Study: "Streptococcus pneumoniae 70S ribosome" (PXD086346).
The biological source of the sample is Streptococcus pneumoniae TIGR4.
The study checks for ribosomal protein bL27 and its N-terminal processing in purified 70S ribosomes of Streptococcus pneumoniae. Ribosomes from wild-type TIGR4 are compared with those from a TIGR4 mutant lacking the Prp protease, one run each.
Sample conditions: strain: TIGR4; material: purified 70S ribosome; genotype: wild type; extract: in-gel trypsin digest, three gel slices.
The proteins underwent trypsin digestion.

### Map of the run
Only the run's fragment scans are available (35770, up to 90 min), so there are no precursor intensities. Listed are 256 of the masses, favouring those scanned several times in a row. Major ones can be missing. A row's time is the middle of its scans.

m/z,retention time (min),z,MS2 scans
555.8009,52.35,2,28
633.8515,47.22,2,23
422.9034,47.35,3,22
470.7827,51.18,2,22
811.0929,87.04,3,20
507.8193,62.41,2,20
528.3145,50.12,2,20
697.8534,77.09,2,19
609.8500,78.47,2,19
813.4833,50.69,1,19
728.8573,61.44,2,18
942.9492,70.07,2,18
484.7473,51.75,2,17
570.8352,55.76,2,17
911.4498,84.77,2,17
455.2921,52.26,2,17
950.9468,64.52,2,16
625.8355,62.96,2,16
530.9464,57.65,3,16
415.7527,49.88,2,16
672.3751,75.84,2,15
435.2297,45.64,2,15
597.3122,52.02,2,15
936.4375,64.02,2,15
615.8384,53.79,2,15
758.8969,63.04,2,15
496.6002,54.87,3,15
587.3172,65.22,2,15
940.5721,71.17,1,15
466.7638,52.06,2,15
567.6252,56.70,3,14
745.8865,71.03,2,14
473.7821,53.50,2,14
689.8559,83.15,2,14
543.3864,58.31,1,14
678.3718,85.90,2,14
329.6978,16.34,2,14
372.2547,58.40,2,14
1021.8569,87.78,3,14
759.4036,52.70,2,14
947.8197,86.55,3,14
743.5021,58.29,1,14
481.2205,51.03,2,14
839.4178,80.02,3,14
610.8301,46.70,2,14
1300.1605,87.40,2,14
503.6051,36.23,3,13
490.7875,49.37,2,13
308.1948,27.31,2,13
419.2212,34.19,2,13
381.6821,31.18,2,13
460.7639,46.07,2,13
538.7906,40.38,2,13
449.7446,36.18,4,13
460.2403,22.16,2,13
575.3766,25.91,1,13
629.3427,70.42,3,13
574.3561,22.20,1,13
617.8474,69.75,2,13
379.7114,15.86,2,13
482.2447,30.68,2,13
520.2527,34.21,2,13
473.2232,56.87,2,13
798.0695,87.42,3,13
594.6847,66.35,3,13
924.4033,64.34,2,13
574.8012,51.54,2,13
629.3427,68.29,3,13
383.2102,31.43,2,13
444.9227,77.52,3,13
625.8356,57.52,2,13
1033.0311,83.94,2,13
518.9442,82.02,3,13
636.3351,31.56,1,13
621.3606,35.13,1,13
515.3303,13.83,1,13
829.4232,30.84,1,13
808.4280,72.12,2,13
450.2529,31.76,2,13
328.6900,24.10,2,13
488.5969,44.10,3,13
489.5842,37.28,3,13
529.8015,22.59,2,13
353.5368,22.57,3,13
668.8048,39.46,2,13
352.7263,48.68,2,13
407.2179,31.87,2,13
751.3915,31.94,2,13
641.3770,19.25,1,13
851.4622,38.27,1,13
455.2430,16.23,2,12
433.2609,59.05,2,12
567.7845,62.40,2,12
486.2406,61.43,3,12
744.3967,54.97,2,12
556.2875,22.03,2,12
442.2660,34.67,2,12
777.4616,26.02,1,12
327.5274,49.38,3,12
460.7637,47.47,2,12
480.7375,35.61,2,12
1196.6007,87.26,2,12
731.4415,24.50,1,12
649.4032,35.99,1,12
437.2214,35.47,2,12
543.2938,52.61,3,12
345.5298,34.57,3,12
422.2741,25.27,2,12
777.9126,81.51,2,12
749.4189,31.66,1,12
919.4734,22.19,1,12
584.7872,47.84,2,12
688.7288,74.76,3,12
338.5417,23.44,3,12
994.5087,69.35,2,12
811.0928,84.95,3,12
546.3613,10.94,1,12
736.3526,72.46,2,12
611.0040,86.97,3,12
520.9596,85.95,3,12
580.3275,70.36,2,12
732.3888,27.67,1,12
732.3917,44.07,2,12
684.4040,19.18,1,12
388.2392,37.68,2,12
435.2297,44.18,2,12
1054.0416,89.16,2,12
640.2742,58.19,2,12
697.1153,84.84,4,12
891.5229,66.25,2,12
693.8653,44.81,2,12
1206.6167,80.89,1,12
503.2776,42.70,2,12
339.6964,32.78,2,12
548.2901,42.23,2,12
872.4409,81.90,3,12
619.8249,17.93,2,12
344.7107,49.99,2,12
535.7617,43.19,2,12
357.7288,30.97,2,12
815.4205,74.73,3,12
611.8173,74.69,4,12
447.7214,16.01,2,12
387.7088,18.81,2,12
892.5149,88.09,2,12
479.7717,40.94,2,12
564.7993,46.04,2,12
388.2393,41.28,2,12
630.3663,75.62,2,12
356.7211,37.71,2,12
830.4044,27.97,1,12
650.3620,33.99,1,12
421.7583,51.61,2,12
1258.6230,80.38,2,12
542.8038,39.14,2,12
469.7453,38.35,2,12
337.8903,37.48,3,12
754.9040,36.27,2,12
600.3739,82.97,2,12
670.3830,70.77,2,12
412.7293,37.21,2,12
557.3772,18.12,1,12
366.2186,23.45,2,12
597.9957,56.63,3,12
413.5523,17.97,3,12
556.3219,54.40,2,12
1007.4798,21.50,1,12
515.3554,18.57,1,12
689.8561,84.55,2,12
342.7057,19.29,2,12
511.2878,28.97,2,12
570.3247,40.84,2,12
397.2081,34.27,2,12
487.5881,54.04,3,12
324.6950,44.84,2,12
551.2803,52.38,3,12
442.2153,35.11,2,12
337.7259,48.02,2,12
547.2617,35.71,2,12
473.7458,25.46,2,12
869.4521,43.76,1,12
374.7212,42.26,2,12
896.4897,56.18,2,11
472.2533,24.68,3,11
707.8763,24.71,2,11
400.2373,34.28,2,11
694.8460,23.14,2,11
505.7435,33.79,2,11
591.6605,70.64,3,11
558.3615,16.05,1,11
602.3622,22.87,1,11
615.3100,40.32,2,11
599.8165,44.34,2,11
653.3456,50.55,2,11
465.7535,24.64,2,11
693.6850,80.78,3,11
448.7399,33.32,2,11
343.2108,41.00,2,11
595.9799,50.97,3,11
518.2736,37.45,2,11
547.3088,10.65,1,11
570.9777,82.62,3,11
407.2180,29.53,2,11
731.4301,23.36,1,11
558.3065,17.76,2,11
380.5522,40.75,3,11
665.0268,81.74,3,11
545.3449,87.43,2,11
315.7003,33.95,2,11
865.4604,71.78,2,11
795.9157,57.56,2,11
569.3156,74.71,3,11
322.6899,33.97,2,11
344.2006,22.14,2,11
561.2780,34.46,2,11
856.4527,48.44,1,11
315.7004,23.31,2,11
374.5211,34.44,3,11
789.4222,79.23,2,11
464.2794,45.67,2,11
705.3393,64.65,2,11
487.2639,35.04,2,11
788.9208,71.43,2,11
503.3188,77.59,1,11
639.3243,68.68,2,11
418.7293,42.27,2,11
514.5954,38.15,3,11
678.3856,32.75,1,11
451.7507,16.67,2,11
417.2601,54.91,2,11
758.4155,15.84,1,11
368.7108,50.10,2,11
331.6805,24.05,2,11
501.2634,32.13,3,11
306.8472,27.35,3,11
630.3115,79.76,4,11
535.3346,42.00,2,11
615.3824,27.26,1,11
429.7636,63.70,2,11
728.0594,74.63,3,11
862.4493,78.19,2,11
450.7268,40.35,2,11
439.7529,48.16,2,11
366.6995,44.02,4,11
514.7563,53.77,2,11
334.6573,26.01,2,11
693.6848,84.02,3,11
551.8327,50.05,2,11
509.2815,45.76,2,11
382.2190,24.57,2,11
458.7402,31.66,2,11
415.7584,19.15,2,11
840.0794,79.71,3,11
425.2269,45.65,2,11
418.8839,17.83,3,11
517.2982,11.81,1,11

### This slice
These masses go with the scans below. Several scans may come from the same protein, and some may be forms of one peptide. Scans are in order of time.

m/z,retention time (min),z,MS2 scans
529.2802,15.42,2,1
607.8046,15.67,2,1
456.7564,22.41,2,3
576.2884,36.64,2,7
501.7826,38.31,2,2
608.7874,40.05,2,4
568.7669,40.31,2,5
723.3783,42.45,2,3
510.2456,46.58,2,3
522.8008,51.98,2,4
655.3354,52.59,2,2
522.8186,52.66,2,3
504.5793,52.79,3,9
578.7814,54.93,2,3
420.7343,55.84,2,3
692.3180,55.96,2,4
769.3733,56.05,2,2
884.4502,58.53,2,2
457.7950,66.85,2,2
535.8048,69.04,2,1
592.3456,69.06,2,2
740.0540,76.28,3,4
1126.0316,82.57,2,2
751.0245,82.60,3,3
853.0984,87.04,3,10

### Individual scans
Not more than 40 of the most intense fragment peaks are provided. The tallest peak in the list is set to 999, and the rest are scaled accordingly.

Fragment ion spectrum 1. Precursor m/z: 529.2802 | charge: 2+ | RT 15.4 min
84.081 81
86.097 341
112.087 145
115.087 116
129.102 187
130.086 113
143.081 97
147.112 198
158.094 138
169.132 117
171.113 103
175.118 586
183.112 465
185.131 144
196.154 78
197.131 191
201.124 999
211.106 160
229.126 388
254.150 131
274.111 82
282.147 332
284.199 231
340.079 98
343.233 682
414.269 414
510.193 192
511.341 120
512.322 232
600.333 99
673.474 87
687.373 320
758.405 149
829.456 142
Interpretation: EVAASADAPVK
Posterior probability: 99%
Assignments: 84.081 imm(K-NH3), 115.087 int. AA-CO, 129.102 y1-H2O+, 130.086 y1-NH3+, 143.081 int. AA, 147.112 y1+, 171.113 int. VA, 201.124 a2+, 211.106 b2-H2O+, 282.147 b3-H2O+, 343.233 y3+, 414.269 y4+, 600.333 y6+, 687.373 y7+, 758.405 y8+

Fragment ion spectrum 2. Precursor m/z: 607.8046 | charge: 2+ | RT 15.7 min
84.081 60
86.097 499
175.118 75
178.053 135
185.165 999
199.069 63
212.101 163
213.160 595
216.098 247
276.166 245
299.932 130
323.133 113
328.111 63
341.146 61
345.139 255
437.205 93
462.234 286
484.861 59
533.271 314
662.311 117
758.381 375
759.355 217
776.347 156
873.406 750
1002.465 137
Interpretation: IVEPNEAGETR
Posterior probability: 99%
Assignments: 86.097 imm(L/I), 175.118 y1+, 185.165 a2+, 212.101 int. PN, 213.160 b2+, 276.166 y2+, 323.133 int. EPN-H2O, 341.146 int. EPN, 437.205 y8++, 462.234 y4+, 533.271 y5+, 662.311 y6+, 776.347 y7+, 873.406 y8+, 1002.465 y9+

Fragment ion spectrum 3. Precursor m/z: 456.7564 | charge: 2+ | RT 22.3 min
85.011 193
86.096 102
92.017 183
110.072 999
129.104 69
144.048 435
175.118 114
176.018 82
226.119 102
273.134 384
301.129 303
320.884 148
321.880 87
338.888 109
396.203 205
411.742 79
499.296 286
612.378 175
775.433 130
Interpretation: HYLPQVR
Posterior probability: 99%
Assignments: 86.096 imm(L/I), 110.072 imm(H), 175.118 y1+, 226.119 int. PQ, 273.134 a2+, 301.129 b2+, 396.203 b3-H2O+, 499.296 y4+, 612.378 y5+, 775.433 y6+

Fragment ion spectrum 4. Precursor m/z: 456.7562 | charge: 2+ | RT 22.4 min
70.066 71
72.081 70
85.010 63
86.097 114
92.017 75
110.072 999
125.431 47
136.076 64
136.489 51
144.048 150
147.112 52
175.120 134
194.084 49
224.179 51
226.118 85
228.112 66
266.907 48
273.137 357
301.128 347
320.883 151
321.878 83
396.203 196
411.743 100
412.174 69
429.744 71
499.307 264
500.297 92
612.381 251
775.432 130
The same precursor as scan 3 and at about the same time. The peaks in common include that scan's b2+, y1+, y4+, y5+ and y6+.
Interpretation: HYLPQVR
Posterior probability: 98%
Assignments: 70.066 imm(P), 72.081 imm(V), 86.097 imm(L/I), 110.072 imm(H), 136.076 imm(Y), 175.120 y1+, 226.118 int. PQ, 273.137 a2+, 301.128 b2+, 396.203 b3-H2O+, 499.307 y4+, 612.381 y5+, 775.432 y6+

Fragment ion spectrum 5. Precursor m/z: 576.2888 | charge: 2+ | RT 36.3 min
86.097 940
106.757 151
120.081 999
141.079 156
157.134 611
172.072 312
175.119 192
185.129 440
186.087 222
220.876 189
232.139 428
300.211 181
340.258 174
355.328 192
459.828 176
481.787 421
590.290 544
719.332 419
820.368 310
Interpretation: LAFTETGQER
Posterior probability: 99%
Assignments: 86.097 imm(L/I), 120.081 imm(F), 157.134 a2+, 175.119 y1+, 185.129 b2+, 186.087 int. GQ, 590.290 y5+, 719.332 y6+

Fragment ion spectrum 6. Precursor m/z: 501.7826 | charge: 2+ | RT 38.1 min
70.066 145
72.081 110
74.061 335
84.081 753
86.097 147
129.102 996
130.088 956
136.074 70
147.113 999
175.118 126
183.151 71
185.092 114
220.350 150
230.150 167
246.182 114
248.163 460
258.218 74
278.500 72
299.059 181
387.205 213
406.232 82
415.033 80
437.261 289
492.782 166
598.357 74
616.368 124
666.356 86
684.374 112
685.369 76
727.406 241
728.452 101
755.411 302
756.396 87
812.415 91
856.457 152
Interpretation: not identified

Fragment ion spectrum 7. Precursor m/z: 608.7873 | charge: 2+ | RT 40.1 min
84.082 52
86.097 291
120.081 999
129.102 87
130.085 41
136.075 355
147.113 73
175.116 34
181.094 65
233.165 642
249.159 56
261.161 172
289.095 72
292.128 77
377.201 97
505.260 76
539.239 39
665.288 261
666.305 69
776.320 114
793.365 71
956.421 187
Interpretation: FLYQC(+57.02)QTEK
Posterior probability: 99%
Assignments: 84.082 imm(K-NH3), 86.097 imm(L/I), 120.081 imm(F), 129.102 y1-H2O+, 130.085 y1-NH3+, 136.075 imm(Y), 147.113 y1+, 233.165 a2+, 261.161 b2+, 289.095 int. QC(+57.02), 292.128 int. YQ, 377.201 y3+, 505.260 y4+, 665.288 y5+, 776.320 y6-NH3+, 793.365 y6+, 956.421 y7+

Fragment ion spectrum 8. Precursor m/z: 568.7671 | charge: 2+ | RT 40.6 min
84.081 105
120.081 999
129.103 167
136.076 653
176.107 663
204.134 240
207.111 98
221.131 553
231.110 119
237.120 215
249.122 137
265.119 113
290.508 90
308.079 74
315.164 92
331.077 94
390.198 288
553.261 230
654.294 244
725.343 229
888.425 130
Interpretation: FTYATYGEGK
Posterior probability: 99%
Assignments: 84.081 imm(K-NH3), 120.081 imm(F), 129.103 y1-H2O+, 136.076 imm(Y), 204.134 y2+, 221.131 a2+, 231.110 b2-H2O+, 249.122 b2+, 265.119 int. TY, 315.164 y3-H2O+, 390.198 y4+, 553.261 y5+, 725.343 y7+

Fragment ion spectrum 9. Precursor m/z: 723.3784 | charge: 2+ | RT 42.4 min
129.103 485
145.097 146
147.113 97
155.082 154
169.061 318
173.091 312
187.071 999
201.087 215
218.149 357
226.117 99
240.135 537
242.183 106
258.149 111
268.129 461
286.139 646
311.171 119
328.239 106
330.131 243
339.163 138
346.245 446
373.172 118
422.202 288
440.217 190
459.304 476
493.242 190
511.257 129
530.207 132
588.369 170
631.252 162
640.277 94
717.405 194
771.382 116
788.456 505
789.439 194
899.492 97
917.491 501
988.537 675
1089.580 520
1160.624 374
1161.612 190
Interpretation: EGVATAEAEEIKAK
Posterior probability: 99%
Assignments: 129.103 y1-H2O+, 145.097 int. AT-CO, 147.113 y1+, 155.082 int. AT-H2O, 169.061 b2-H2O+, 173.091 int. AT, 187.071 b2+, 201.087 int. AE, 218.149 y2+, 258.149 a3+, 268.129 b3-H2O+, 286.139 b3+, 330.131 int. EAE, 339.163 b4-H2O+, 346.245 y3+, 373.172 int. ATAE, 440.217 b5-H2O+, 511.257 b6-H2O+, 588.369 y5+, 717.405 y6+, 788.456 y7+, 899.492 y8-H2O+, 917.491 y8+, 988.537 y9+, 1089.580 y10+, 1160.624 y11+

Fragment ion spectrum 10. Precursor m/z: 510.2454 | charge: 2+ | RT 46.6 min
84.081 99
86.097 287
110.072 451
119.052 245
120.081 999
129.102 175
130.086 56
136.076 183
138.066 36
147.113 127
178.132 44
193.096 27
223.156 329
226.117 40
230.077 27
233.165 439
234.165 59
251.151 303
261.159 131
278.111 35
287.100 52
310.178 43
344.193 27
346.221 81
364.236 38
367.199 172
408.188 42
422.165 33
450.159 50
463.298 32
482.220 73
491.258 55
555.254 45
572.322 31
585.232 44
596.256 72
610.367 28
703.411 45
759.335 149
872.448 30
Interpretation: FLYNDGYK
Posterior probability: 99%
Assignments: 84.081 imm(K-NH3), 86.097 imm(L/I), 120.081 imm(F), 129.102 y1-H2O+, 130.086 y1-NH3+, 136.076 imm(Y), 147.113 y1+, 230.077 int. ND, 233.165 a2+, 261.159 b2+, 287.100 int. NDG, 310.178 y2+, 367.199 y3+, 482.220 y4+, 596.256 y5+, 759.335 y6+

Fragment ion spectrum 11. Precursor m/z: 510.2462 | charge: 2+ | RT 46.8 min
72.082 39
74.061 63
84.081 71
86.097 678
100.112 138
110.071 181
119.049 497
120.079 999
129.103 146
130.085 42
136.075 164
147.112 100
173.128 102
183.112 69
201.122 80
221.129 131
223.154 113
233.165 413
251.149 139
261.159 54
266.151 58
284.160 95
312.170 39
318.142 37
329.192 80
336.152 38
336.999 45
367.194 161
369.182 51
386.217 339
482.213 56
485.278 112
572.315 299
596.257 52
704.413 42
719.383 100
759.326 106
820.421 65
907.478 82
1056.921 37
The same precursor as scan 10 and at about the same time. Recurring here: scan 10's b2+, y1+, y3+, y4+, y5+ and y6+.
Interpretation: FLYNDGYK
Posterior probability: 99%
Assignments: 84.081 imm(K-NH3), 86.097 imm(L/I), 120.079 imm(F), 129.103 y1-H2O+, 130.085 y1-NH3+, 136.075 imm(Y), 147.112 y1+, 233.165 a2+, 261.159 b2+, 367.194 y3+, 482.213 y4+, 596.257 y5+, 759.326 y6+
Another precursor seems to contribute: ISTFSVGPGR (2+), giving 201.122 b2+, 329.192 y3+, 485.278 y5+, 572.315 y6+, 719.383 y7+, 820.421 y8+

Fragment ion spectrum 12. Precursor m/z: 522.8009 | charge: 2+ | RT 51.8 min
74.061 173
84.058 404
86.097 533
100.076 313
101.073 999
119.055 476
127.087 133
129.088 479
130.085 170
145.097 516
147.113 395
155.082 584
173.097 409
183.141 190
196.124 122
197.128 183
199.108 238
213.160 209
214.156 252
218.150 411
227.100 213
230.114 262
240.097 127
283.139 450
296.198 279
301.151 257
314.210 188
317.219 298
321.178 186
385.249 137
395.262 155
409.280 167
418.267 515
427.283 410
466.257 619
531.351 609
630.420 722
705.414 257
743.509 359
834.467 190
Interpretation: LPEGLTISSK
Posterior probability: 99%
Assignments: 74.061 imm(T), 86.097 imm(L/I), 130.085 y1-NH3+, 147.113 y1+, 321.178 y3+, 466.257 y9++, 705.414 y7+, 834.467 y8+
Another precursor seems to contribute: ATQIVLTVAK (2+), giving 218.150 y2+, 301.151 b3+, 317.219 y3+, 418.267 y4+, 531.351 y5+, 630.420 y6+

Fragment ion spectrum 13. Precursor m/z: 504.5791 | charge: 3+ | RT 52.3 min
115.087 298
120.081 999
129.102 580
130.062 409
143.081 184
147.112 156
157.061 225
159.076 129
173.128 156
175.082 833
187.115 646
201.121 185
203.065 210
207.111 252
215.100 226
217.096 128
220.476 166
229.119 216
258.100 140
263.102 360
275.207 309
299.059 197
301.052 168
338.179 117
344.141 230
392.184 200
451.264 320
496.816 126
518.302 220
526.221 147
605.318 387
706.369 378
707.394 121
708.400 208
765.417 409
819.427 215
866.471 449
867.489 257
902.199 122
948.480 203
Interpretation: DSFDVELTSAGDKK
Posterior probability: 90%
Assignments: 120.081 imm(F), 129.102 y1-H2O+, 147.112 y1+, 203.065 b2+, 275.207 y2+, 344.141 int. DVE, 605.318 y6+, 706.369 y7+, 948.480 y9+
Another precursor seems to contribute: AADGQTVTGGSILYR (3+), giving 143.081 b2+, 338.179 y2+, 451.264 y3+, 708.400 y6+, 765.417 y7+, 866.471 y8+

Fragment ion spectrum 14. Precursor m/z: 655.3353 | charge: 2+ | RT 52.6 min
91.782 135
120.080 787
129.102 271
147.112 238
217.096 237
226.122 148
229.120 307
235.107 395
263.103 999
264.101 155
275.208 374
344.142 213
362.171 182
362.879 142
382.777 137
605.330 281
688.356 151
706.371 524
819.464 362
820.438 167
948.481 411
Relative to scan 13, this peptide measures about 202.06 Da lighter. Recurring here: that scan's y1+, y2+, y6+, y7+ and y9+.
Interpretation: FDVELTSAGDKK
Posterior probability: 99%
Assignments: 120.080 imm(F), 129.102 y1-H2O+, 147.112 y1+, 229.120 int. VE, 235.107 a2+, 263.103 b2+, 275.208 y2+, 362.171 b3+, 605.330 y6+, 688.356 y7-H2O+, 706.371 y7+, 819.464 y8+, 948.481 y9+

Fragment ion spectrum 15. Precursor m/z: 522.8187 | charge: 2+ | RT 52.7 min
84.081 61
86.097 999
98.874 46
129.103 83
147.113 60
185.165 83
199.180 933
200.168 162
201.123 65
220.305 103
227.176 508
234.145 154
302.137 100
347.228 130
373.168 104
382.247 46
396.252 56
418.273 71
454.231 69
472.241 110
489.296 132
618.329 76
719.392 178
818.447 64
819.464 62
Interpretation: LLLDEKVSK
Posterior probability: 90%
Assignments: 84.081 imm(K-NH3), 86.097 imm(L/I), 129.103 y1-H2O+, 147.113 y1+, 199.180 a2+, 227.176 b2+, 234.145 y2+, 472.241 int. DEKV, 818.447 y7+

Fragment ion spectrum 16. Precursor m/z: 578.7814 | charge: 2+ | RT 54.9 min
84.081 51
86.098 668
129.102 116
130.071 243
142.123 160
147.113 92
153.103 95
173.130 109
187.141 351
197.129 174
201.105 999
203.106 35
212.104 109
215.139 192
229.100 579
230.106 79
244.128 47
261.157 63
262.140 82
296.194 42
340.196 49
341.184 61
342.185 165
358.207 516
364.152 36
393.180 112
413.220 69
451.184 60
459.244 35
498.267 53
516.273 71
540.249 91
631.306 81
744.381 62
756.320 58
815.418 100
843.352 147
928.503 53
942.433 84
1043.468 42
Interpretation: ITVSSEFMDK
Posterior probability: 99%
Assignments: 84.081 imm(K-NH3), 86.098 imm(L/I), 129.102 y1-H2O+, 147.113 y1+, 187.141 a2+, 197.129 b2-H2O+, 215.139 b2+, 244.128 y2-H2O+, 262.140 y2+, 296.194 b3-H2O+, 364.152 int. SEF, 393.180 y3+, 451.184 int. SSEF, 540.249 y4+, 756.320 y6+, 843.352 y7+, 942.433 y8+, 1043.468 y9+

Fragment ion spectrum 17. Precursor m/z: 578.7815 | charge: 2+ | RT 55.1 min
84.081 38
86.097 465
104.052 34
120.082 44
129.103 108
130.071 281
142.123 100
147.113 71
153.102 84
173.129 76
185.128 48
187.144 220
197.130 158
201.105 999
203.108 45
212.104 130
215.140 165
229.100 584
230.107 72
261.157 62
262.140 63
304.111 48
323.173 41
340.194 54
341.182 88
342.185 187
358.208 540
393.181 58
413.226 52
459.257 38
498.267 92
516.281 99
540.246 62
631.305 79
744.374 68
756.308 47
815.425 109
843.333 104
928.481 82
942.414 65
The same precursor as scan 16 and at about the same time. The peaks in common include scan 16's b2+, y1+, y2+, y3+, y4+ and y8+.
Interpretation: ITVSSEFMDK
Posterior probability: 99%
Assignments: 84.081 imm(K-NH3), 86.097 imm(L/I), 104.052 imm(M), 120.082 imm(F), 129.103 y1-H2O+, 147.113 y1+, 187.144 a2+, 197.130 b2-H2O+, 215.140 b2+, 262.140 y2+, 393.181 y3+, 540.246 y4+, 942.414 y8+

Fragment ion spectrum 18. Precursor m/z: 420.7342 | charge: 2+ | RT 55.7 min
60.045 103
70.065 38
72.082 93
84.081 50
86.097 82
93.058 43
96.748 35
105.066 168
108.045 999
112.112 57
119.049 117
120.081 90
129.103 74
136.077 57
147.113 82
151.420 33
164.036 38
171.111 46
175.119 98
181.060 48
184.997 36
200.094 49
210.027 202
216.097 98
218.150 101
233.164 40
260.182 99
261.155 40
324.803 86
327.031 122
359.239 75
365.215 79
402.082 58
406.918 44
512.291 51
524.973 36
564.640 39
Interpretation: SQLFFAK
Posterior probability: 98%
Assignments: 60.045 a1+, 84.081 imm(K-NH3), 86.097 imm(L/I), 120.081 imm(F), 129.103 y1-H2O+, 147.113 y1+, 216.097 b2+, 218.150 y2+, 365.215 y3+, 512.291 y4+

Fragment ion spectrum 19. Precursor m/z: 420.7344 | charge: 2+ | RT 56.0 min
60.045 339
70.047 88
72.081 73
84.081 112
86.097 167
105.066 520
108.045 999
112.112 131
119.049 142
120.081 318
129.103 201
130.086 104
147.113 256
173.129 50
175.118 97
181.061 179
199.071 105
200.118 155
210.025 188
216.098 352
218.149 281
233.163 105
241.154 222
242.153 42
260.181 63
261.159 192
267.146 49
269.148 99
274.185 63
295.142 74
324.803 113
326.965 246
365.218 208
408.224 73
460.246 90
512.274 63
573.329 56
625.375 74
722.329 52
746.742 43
Same precursor as scan 18 and at about the same time. Recurring here: scan 18's b2+, y1+, y2+ and y3+.
Interpretation: SQLFFAK
Posterior probability: 95%
Assignments: 60.045 a1+, 84.081 imm(K-NH3), 86.097 imm(L/I), 120.081 imm(F), 129.103 y1-H2O+, 130.086 y1-NH3+, 147.113 y1+, 199.071 b2-NH3+, 216.098 b2+, 218.149 y2+, 365.218 y3+, 625.375 y5+

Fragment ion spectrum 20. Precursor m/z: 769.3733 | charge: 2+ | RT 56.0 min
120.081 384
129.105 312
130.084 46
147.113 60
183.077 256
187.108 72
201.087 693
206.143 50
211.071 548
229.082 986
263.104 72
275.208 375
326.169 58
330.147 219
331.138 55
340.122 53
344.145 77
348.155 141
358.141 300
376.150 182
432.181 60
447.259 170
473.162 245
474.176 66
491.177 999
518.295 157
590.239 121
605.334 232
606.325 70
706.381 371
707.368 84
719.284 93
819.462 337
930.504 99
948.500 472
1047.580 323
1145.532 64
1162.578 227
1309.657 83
Against scan 13, the neutral mass is about 26.02 Da heavier. Shared peaks include scan 13's y1+, y2+, y7+ and y9+. Moved by the same mass: scan 13's b2+ to 229.082.
Interpretation: (+26.02)-DSFDVELTSAGDKK
Posterior probability: 90%
Assignments: 120.081 imm(F), 130.084 y1-NH3+, 147.113 y1+, 201.087 a2+, 211.071 b2-H2O+, 229.082 b2+, 263.104 int. FD, 275.208 y2+, 344.145 int. DVE, 348.155 a3+, 358.141 b3-H2O+, 376.150 b3+, 447.259 y4+, 473.162 b4-H2O+, 491.177 b4+, 518.295 y5+, 590.239 b5+, 605.334 y6+, 706.381 y7+, 719.284 b6+, 819.462 y8+, 930.504 y9-H2O+, 948.500 y9+, 1047.580 y10+, 1162.578 y11+, 1309.657 y12+

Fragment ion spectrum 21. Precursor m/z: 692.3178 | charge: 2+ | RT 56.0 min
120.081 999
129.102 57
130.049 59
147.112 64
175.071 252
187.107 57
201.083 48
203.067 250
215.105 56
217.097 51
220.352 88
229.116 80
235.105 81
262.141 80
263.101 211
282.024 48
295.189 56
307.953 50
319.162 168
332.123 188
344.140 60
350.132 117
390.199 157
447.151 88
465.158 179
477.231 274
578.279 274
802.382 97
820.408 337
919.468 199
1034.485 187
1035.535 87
Relative to scan 13, the neutral mass is about 128.09 Da lighter. Shared peaks include that scan's b2+ and y1+. Moved by the same mass: that scan's y6+ to 477.231 (y5+ here), y7+ to 578.279 (y6+ here).
Interpretation: DSFDVELTSAGDK
Posterior probability: 99%
Assignments: 120.081 imm(F), 129.102 y1-H2O+, 147.112 y1+, 175.071 a2+, 187.107 int. DV-CO, 203.067 b2+, 215.105 int. DV, 217.097 int. SF-H2O, 235.105 int. SF, 262.141 y2+, 263.101 int. FD, 319.162 y3+, 332.123 b3-H2O+, 350.132 b3+, 390.199 y4+, 447.151 b4-H2O+, 465.158 b4+, 477.231 y5+, 578.279 y6+, 802.382 y8-H2O+, 820.408 y8+, 919.468 y9+, 1034.485 y10+

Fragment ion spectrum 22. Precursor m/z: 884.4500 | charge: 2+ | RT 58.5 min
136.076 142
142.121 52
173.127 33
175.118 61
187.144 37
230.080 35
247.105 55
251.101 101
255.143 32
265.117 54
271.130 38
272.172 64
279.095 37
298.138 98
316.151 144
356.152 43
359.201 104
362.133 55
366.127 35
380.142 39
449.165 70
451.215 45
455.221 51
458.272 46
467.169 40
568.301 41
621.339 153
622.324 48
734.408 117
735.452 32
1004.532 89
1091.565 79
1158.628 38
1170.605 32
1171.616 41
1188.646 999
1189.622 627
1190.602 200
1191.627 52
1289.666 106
Interpretation: LSDYTPSGNVIYVSPR
Posterior probability: 99%
Assignments: 136.076 imm(Y), 173.127 a2+, 175.118 y1+, 251.101 int. DY-CO, 255.143 y2-NH3+, 265.117 int. YT, 272.172 y2+, 279.095 int. DY, 298.138 b3-H2O+, 316.151 b3+, 359.201 y3+, 362.133 int. DYT-H2O, 366.127 int. SDY, 380.142 int. DYT, 455.221 int. PSGNV, 458.272 y4+, 621.339 y5+, 734.408 y6+, 1091.565 y10+, 1170.605 y11-H2O+, 1171.616 y11-NH3+, 1188.646 y11+, 1289.666 y12+

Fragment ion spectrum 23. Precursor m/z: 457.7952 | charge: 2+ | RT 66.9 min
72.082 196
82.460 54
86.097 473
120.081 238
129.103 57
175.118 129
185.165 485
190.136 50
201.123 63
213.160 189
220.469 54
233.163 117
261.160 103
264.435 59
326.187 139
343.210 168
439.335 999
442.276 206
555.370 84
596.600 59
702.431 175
Interpretation: LVFLVPAR
Posterior probability: 99%
Assignments: 72.082 imm(V), 86.097 imm(L/I), 120.081 imm(F), 175.118 y1+, 185.165 a2+, 213.160 b2+, 261.160 int. FL, 326.187 y3-NH3+, 343.210 y3+, 442.276 y4+, 555.370 y5+, 702.431 y6+

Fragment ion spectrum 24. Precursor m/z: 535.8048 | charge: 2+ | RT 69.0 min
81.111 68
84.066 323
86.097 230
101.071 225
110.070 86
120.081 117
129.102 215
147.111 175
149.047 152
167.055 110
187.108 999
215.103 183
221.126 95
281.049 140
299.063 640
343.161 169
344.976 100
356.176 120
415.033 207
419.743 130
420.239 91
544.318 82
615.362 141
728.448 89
Interpretation: DVQIAHFLK
Posterior probability: 99%
Assignments: 86.097 imm(L/I), 101.071 imm(Q), 110.070 imm(H), 120.081 imm(F), 129.102 y1-H2O+, 147.111 y1+, 187.108 a2+, 215.103 b2+, 343.161 b3+, 420.239 y7-NH3++, 544.318 y4+, 615.362 y5+, 728.448 y6+

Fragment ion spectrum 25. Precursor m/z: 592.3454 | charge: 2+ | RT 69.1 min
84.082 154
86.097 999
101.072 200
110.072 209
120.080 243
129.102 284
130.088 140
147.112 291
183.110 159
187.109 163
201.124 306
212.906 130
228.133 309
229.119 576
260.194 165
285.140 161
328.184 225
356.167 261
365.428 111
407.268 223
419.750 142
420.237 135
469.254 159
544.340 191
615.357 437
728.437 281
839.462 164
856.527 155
Relative to scan 24, this peptide measures about 113.08 Da heavier. Recurring here: scan 24's y1+, y5+ and y6+. Moved by the same mass: scan 24's b2+ to 328.184 (b3+ here).
Interpretation: LDVQIAHFLK
Posterior probability: 99%
Assignments: 86.097 imm(L/I), 101.072 imm(Q), 110.072 imm(H), 120.080 imm(F), 129.102 y1-H2O+, 130.088 y1-NH3+, 147.112 y1+, 201.124 a2+, 228.133 int. VQ, 229.119 b2+, 260.194 y2+, 328.184 b3+, 356.167 int. AHF, 407.268 y3+, 420.237 y7-NH3++, 469.254 int. IAHF, 615.357 y5+, 728.437 y6+, 839.462 y7-NH3+

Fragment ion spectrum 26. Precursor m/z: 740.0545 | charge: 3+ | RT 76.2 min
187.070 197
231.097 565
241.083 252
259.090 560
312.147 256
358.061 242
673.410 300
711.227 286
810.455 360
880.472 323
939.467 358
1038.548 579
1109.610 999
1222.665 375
Interpretation: EEVTEALSHLAVEHNSLIAR
Posterior probability: 90%
Assignments: 231.097 a2+, 241.083 b2-H2O+, 259.090 b2+, 673.410 y6+, 810.455 y7+, 880.472 y16++, 1109.610 y10+

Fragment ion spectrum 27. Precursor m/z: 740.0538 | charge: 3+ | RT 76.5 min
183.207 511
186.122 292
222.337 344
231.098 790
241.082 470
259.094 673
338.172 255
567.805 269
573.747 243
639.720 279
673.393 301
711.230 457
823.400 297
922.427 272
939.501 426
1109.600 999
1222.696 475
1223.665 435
Interpretation: EEVTEALSHLAVEHNSLIAR
Posterior probability: 90%
Assignments: 231.098 a2+, 241.082 b2-H2O+, 259.094 b2+, 673.393 y6+, 939.501 y8+, 1109.600 y10+, 1222.696 y11+

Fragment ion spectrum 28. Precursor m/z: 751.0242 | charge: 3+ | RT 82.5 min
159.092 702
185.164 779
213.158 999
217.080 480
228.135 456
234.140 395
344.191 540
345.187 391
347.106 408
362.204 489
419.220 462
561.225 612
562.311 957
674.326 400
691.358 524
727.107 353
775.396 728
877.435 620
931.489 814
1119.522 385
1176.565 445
Interpretation: TC(+57.02)EGLISEEINQWESIQSK
Posterior probability: 90%
Assignments: 159.092 imm(W), 217.080 int. SE, 234.140 y2+, 344.191 y3-H2O+, 362.204 y3+, 561.225 b5+, 562.311 y5+, 674.326 b6+, 691.358 y6+, 877.435 y7+, 1119.522 y9+

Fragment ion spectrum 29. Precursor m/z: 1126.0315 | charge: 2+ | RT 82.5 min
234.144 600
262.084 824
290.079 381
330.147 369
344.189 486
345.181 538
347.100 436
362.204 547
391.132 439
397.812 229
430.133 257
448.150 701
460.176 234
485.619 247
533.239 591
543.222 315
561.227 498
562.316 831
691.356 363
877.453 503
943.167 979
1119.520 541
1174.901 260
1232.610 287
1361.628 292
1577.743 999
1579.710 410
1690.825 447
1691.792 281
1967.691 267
Same neutral mass as scan 28, at another charge and at about the same time. Shared peaks include that scan's b5+, y2+, y3+, y5+, y6+ and y7+.
Interpretation: TC(+57.02)EGLISEEINQWESIQSK
Posterior probability: 99%
Assignments: 234.144 y2+, 262.084 b2+, 290.079 int. C(+57.02)E, 344.189 y3-H2O+, 345.181 y3-NH3+, 347.100 int. C(+57.02)EG, 362.204 y3+, 391.132 b3+, 430.133 b4-H2O+, 448.150 b4+, 533.239 a5+, 543.222 b5-H2O+, 561.227 b5+, 562.316 y5+, 691.356 y6+, 877.453 y7+, 1232.610 y10+, 1577.743 y13+, 1690.825 y14+

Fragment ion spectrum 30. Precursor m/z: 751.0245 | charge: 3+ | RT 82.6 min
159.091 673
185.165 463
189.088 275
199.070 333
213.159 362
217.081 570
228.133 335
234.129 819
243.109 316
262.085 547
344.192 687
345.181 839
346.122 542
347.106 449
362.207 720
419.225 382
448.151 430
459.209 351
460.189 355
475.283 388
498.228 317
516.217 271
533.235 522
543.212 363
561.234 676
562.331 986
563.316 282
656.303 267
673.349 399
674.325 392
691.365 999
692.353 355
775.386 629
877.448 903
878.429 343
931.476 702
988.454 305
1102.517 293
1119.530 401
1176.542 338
Same precursor as scan 28 and at about the same time. The peaks in common include scan 28's b5+, b6+, y3+, y6+, y7+ and y9+.
Interpretation: TC(+57.02)EGLISEEINQWESIQSK
Posterior probability: 99%
Assignments: 159.091 imm(W), 189.088 int. SE-CO, 199.070 int. SE-H2O, 217.081 int. SE, 228.133 int. IN, 243.109 int. NQ, 262.085 b2+, 344.192 y3-H2O+, 345.181 y3-NH3+, 347.106 int. C(+57.02)EG, 362.207 y3+, 448.151 b4+, 459.209 int. ISEE, 460.189 int. C(+57.02)EGL, 475.283 y4+, 561.234 b5+, 562.331 y5+, 656.303 b6-H2O+, 673.349 y6-H2O+, 674.325 b6+, 691.365 y6+, 877.448 y7+, 988.454 y8-NH3+, 1102.517 y9-NH3+, 1119.530 y9+

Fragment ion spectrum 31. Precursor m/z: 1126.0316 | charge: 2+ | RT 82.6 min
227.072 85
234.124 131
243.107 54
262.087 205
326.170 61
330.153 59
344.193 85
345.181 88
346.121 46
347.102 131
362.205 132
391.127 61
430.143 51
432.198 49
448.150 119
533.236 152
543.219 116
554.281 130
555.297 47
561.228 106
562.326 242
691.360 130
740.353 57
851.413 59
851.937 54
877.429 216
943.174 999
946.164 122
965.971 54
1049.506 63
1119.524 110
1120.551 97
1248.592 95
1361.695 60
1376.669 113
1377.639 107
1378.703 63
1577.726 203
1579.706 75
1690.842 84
The same precursor as scan 29 and at about the same time. Shared peaks include scan 29's b3+, b4+, b5+, y3+, y5+, y6+, y13+ and y14+.
Interpretation: TC(+57.02)EGLISEEINQWESIQSK
Posterior probability: 99%
Assignments: 243.107 int. NQ, 262.087 b2+, 344.193 y3-H2O+, 345.181 y3-NH3+, 346.121 int. SEE, 347.102 int. C(+57.02)EG, 362.205 y3+, 391.127 b3+, 430.143 b4-H2O+, 448.150 b4+, 533.236 a5+, 543.219 b5-H2O+, 561.228 b5+, 562.326 y5+, 691.360 y6+, 877.429 y7+, 1119.524 y9+, 1361.695 y11+, 1577.726 y13+, 1690.842 y14+

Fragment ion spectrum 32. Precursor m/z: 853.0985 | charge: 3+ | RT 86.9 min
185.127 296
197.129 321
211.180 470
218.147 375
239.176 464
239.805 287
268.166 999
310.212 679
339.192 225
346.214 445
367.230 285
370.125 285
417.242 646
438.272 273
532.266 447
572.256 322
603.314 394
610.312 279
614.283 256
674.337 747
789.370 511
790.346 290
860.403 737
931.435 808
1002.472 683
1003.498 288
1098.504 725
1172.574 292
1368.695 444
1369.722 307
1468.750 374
Interpretation: AIEEEFGVTAAAPVAVAAADAADAGAAK
Posterior probability: 99%
Assignments: 185.127 b2+, 218.147 y2+, 367.230 int. PVAV, 417.242 y5+, 532.266 y6+, 572.256 b5+, 603.314 y7+, 674.337 y8+, 789.370 y9+, 860.403 y10+, 931.435 y11+, 1002.472 y12+, 1172.574 y14+, 1368.695 y16+

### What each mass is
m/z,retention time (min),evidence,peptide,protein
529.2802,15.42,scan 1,EVAASADAPVK,DUF4231 domain-containing protein (A0A0H2URJ8)
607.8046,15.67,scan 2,IVEPNEAGETR,Immunity protein (A0A0H2URR8)
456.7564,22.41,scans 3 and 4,HYLPQVR,Immunity protein (A0A0H2URR8)
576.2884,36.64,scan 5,LAFTETGQER,Immunity protein (A0A0H2URR8)
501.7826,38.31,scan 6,unknown,-
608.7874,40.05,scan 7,FLYQC(+57.02)QTEK,DUF4231 domain-containing protein (A0A0H2URJ8)
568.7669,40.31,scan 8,FTYATYGEGK,Immunity protein (A0A0H2URR8)
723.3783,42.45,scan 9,EGVATAEAEEIKAK,rplL
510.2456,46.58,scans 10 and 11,FLYNDGYK,Immunity protein (A0A0H2URR8)
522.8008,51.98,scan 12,LPEGLTISSK,Immunity protein (A0A0H2URR8)
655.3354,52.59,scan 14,FDVELTSAGDKK,rplL
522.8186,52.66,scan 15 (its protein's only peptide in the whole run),LLLDEKVSK,Glycosyl transferase (A0AA44S5I9) (rests on one peptide)
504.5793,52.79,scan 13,DSFDVELTSAGDKK,rplL
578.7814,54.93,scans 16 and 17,ITVSSEFMDK,Immunity protein (A0A0H2URR8)
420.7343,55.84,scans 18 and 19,SQLFFAK,Immunity protein (A0A0H2URR8)
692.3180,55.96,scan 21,DSFDVELTSAGDK,rplL
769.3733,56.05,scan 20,(+26.02)-DSFDVELTSAGDKK,rplL
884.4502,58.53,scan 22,LSDYTPSGNVIYVSPR,Immunity protein (A0A0H2URR8)
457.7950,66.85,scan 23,LVFLVPAR,bipA
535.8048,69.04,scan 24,DVQIAHFLK,DUF4231 domain-containing protein (A0A0H2URJ8)
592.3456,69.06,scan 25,LDVQIAHFLK,DUF4231 domain-containing protein (A0A0H2URJ8)
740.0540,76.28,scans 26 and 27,EEVTEALSHLAVEHNSLIAR,Immunity protein (A0A0H2URR8)
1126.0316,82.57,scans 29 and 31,TC(+57.02)EGLISEEINQWESIQSK,DUF4231 domain-containing protein (A0A0H2URJ8)
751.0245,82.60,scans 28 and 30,TC(+57.02)EGLISEEINQWESIQSK,DUF4231 domain-containing protein (A0A0H2URJ8)
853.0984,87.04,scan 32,AIEEEFGVTAAAPVAVAAADAADAGAAK,rplL

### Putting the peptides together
- Scans 1, 7, 24, 25, 28, 29, 30 and 31: 5 peptides of DUF4231 domain-containing protein (SP_1926, A0A0H2URJ8). These scans cover residues 18-27, 105-113 and 127-156 of its 158 residues.
- Scans 2, 3, 4, 5, 8, 10, 11, 12, 16, 17, 18, 19, 22, 26 and 27: 10 peptides of Immunity protein (SP_1988, A0A0H2URR8). These scans cover residues 52-71, 73-103, 388-403, 410-419, 466-490 and 554-560 of its 677 residues.
- Scans 9, 13, 14, 20, 21 and 32: 5 peptides of Large ribosomal subunit protein bL12 (rplL, P0A471). These scans cover residues 26-67 and 98-111 of its 122 residues.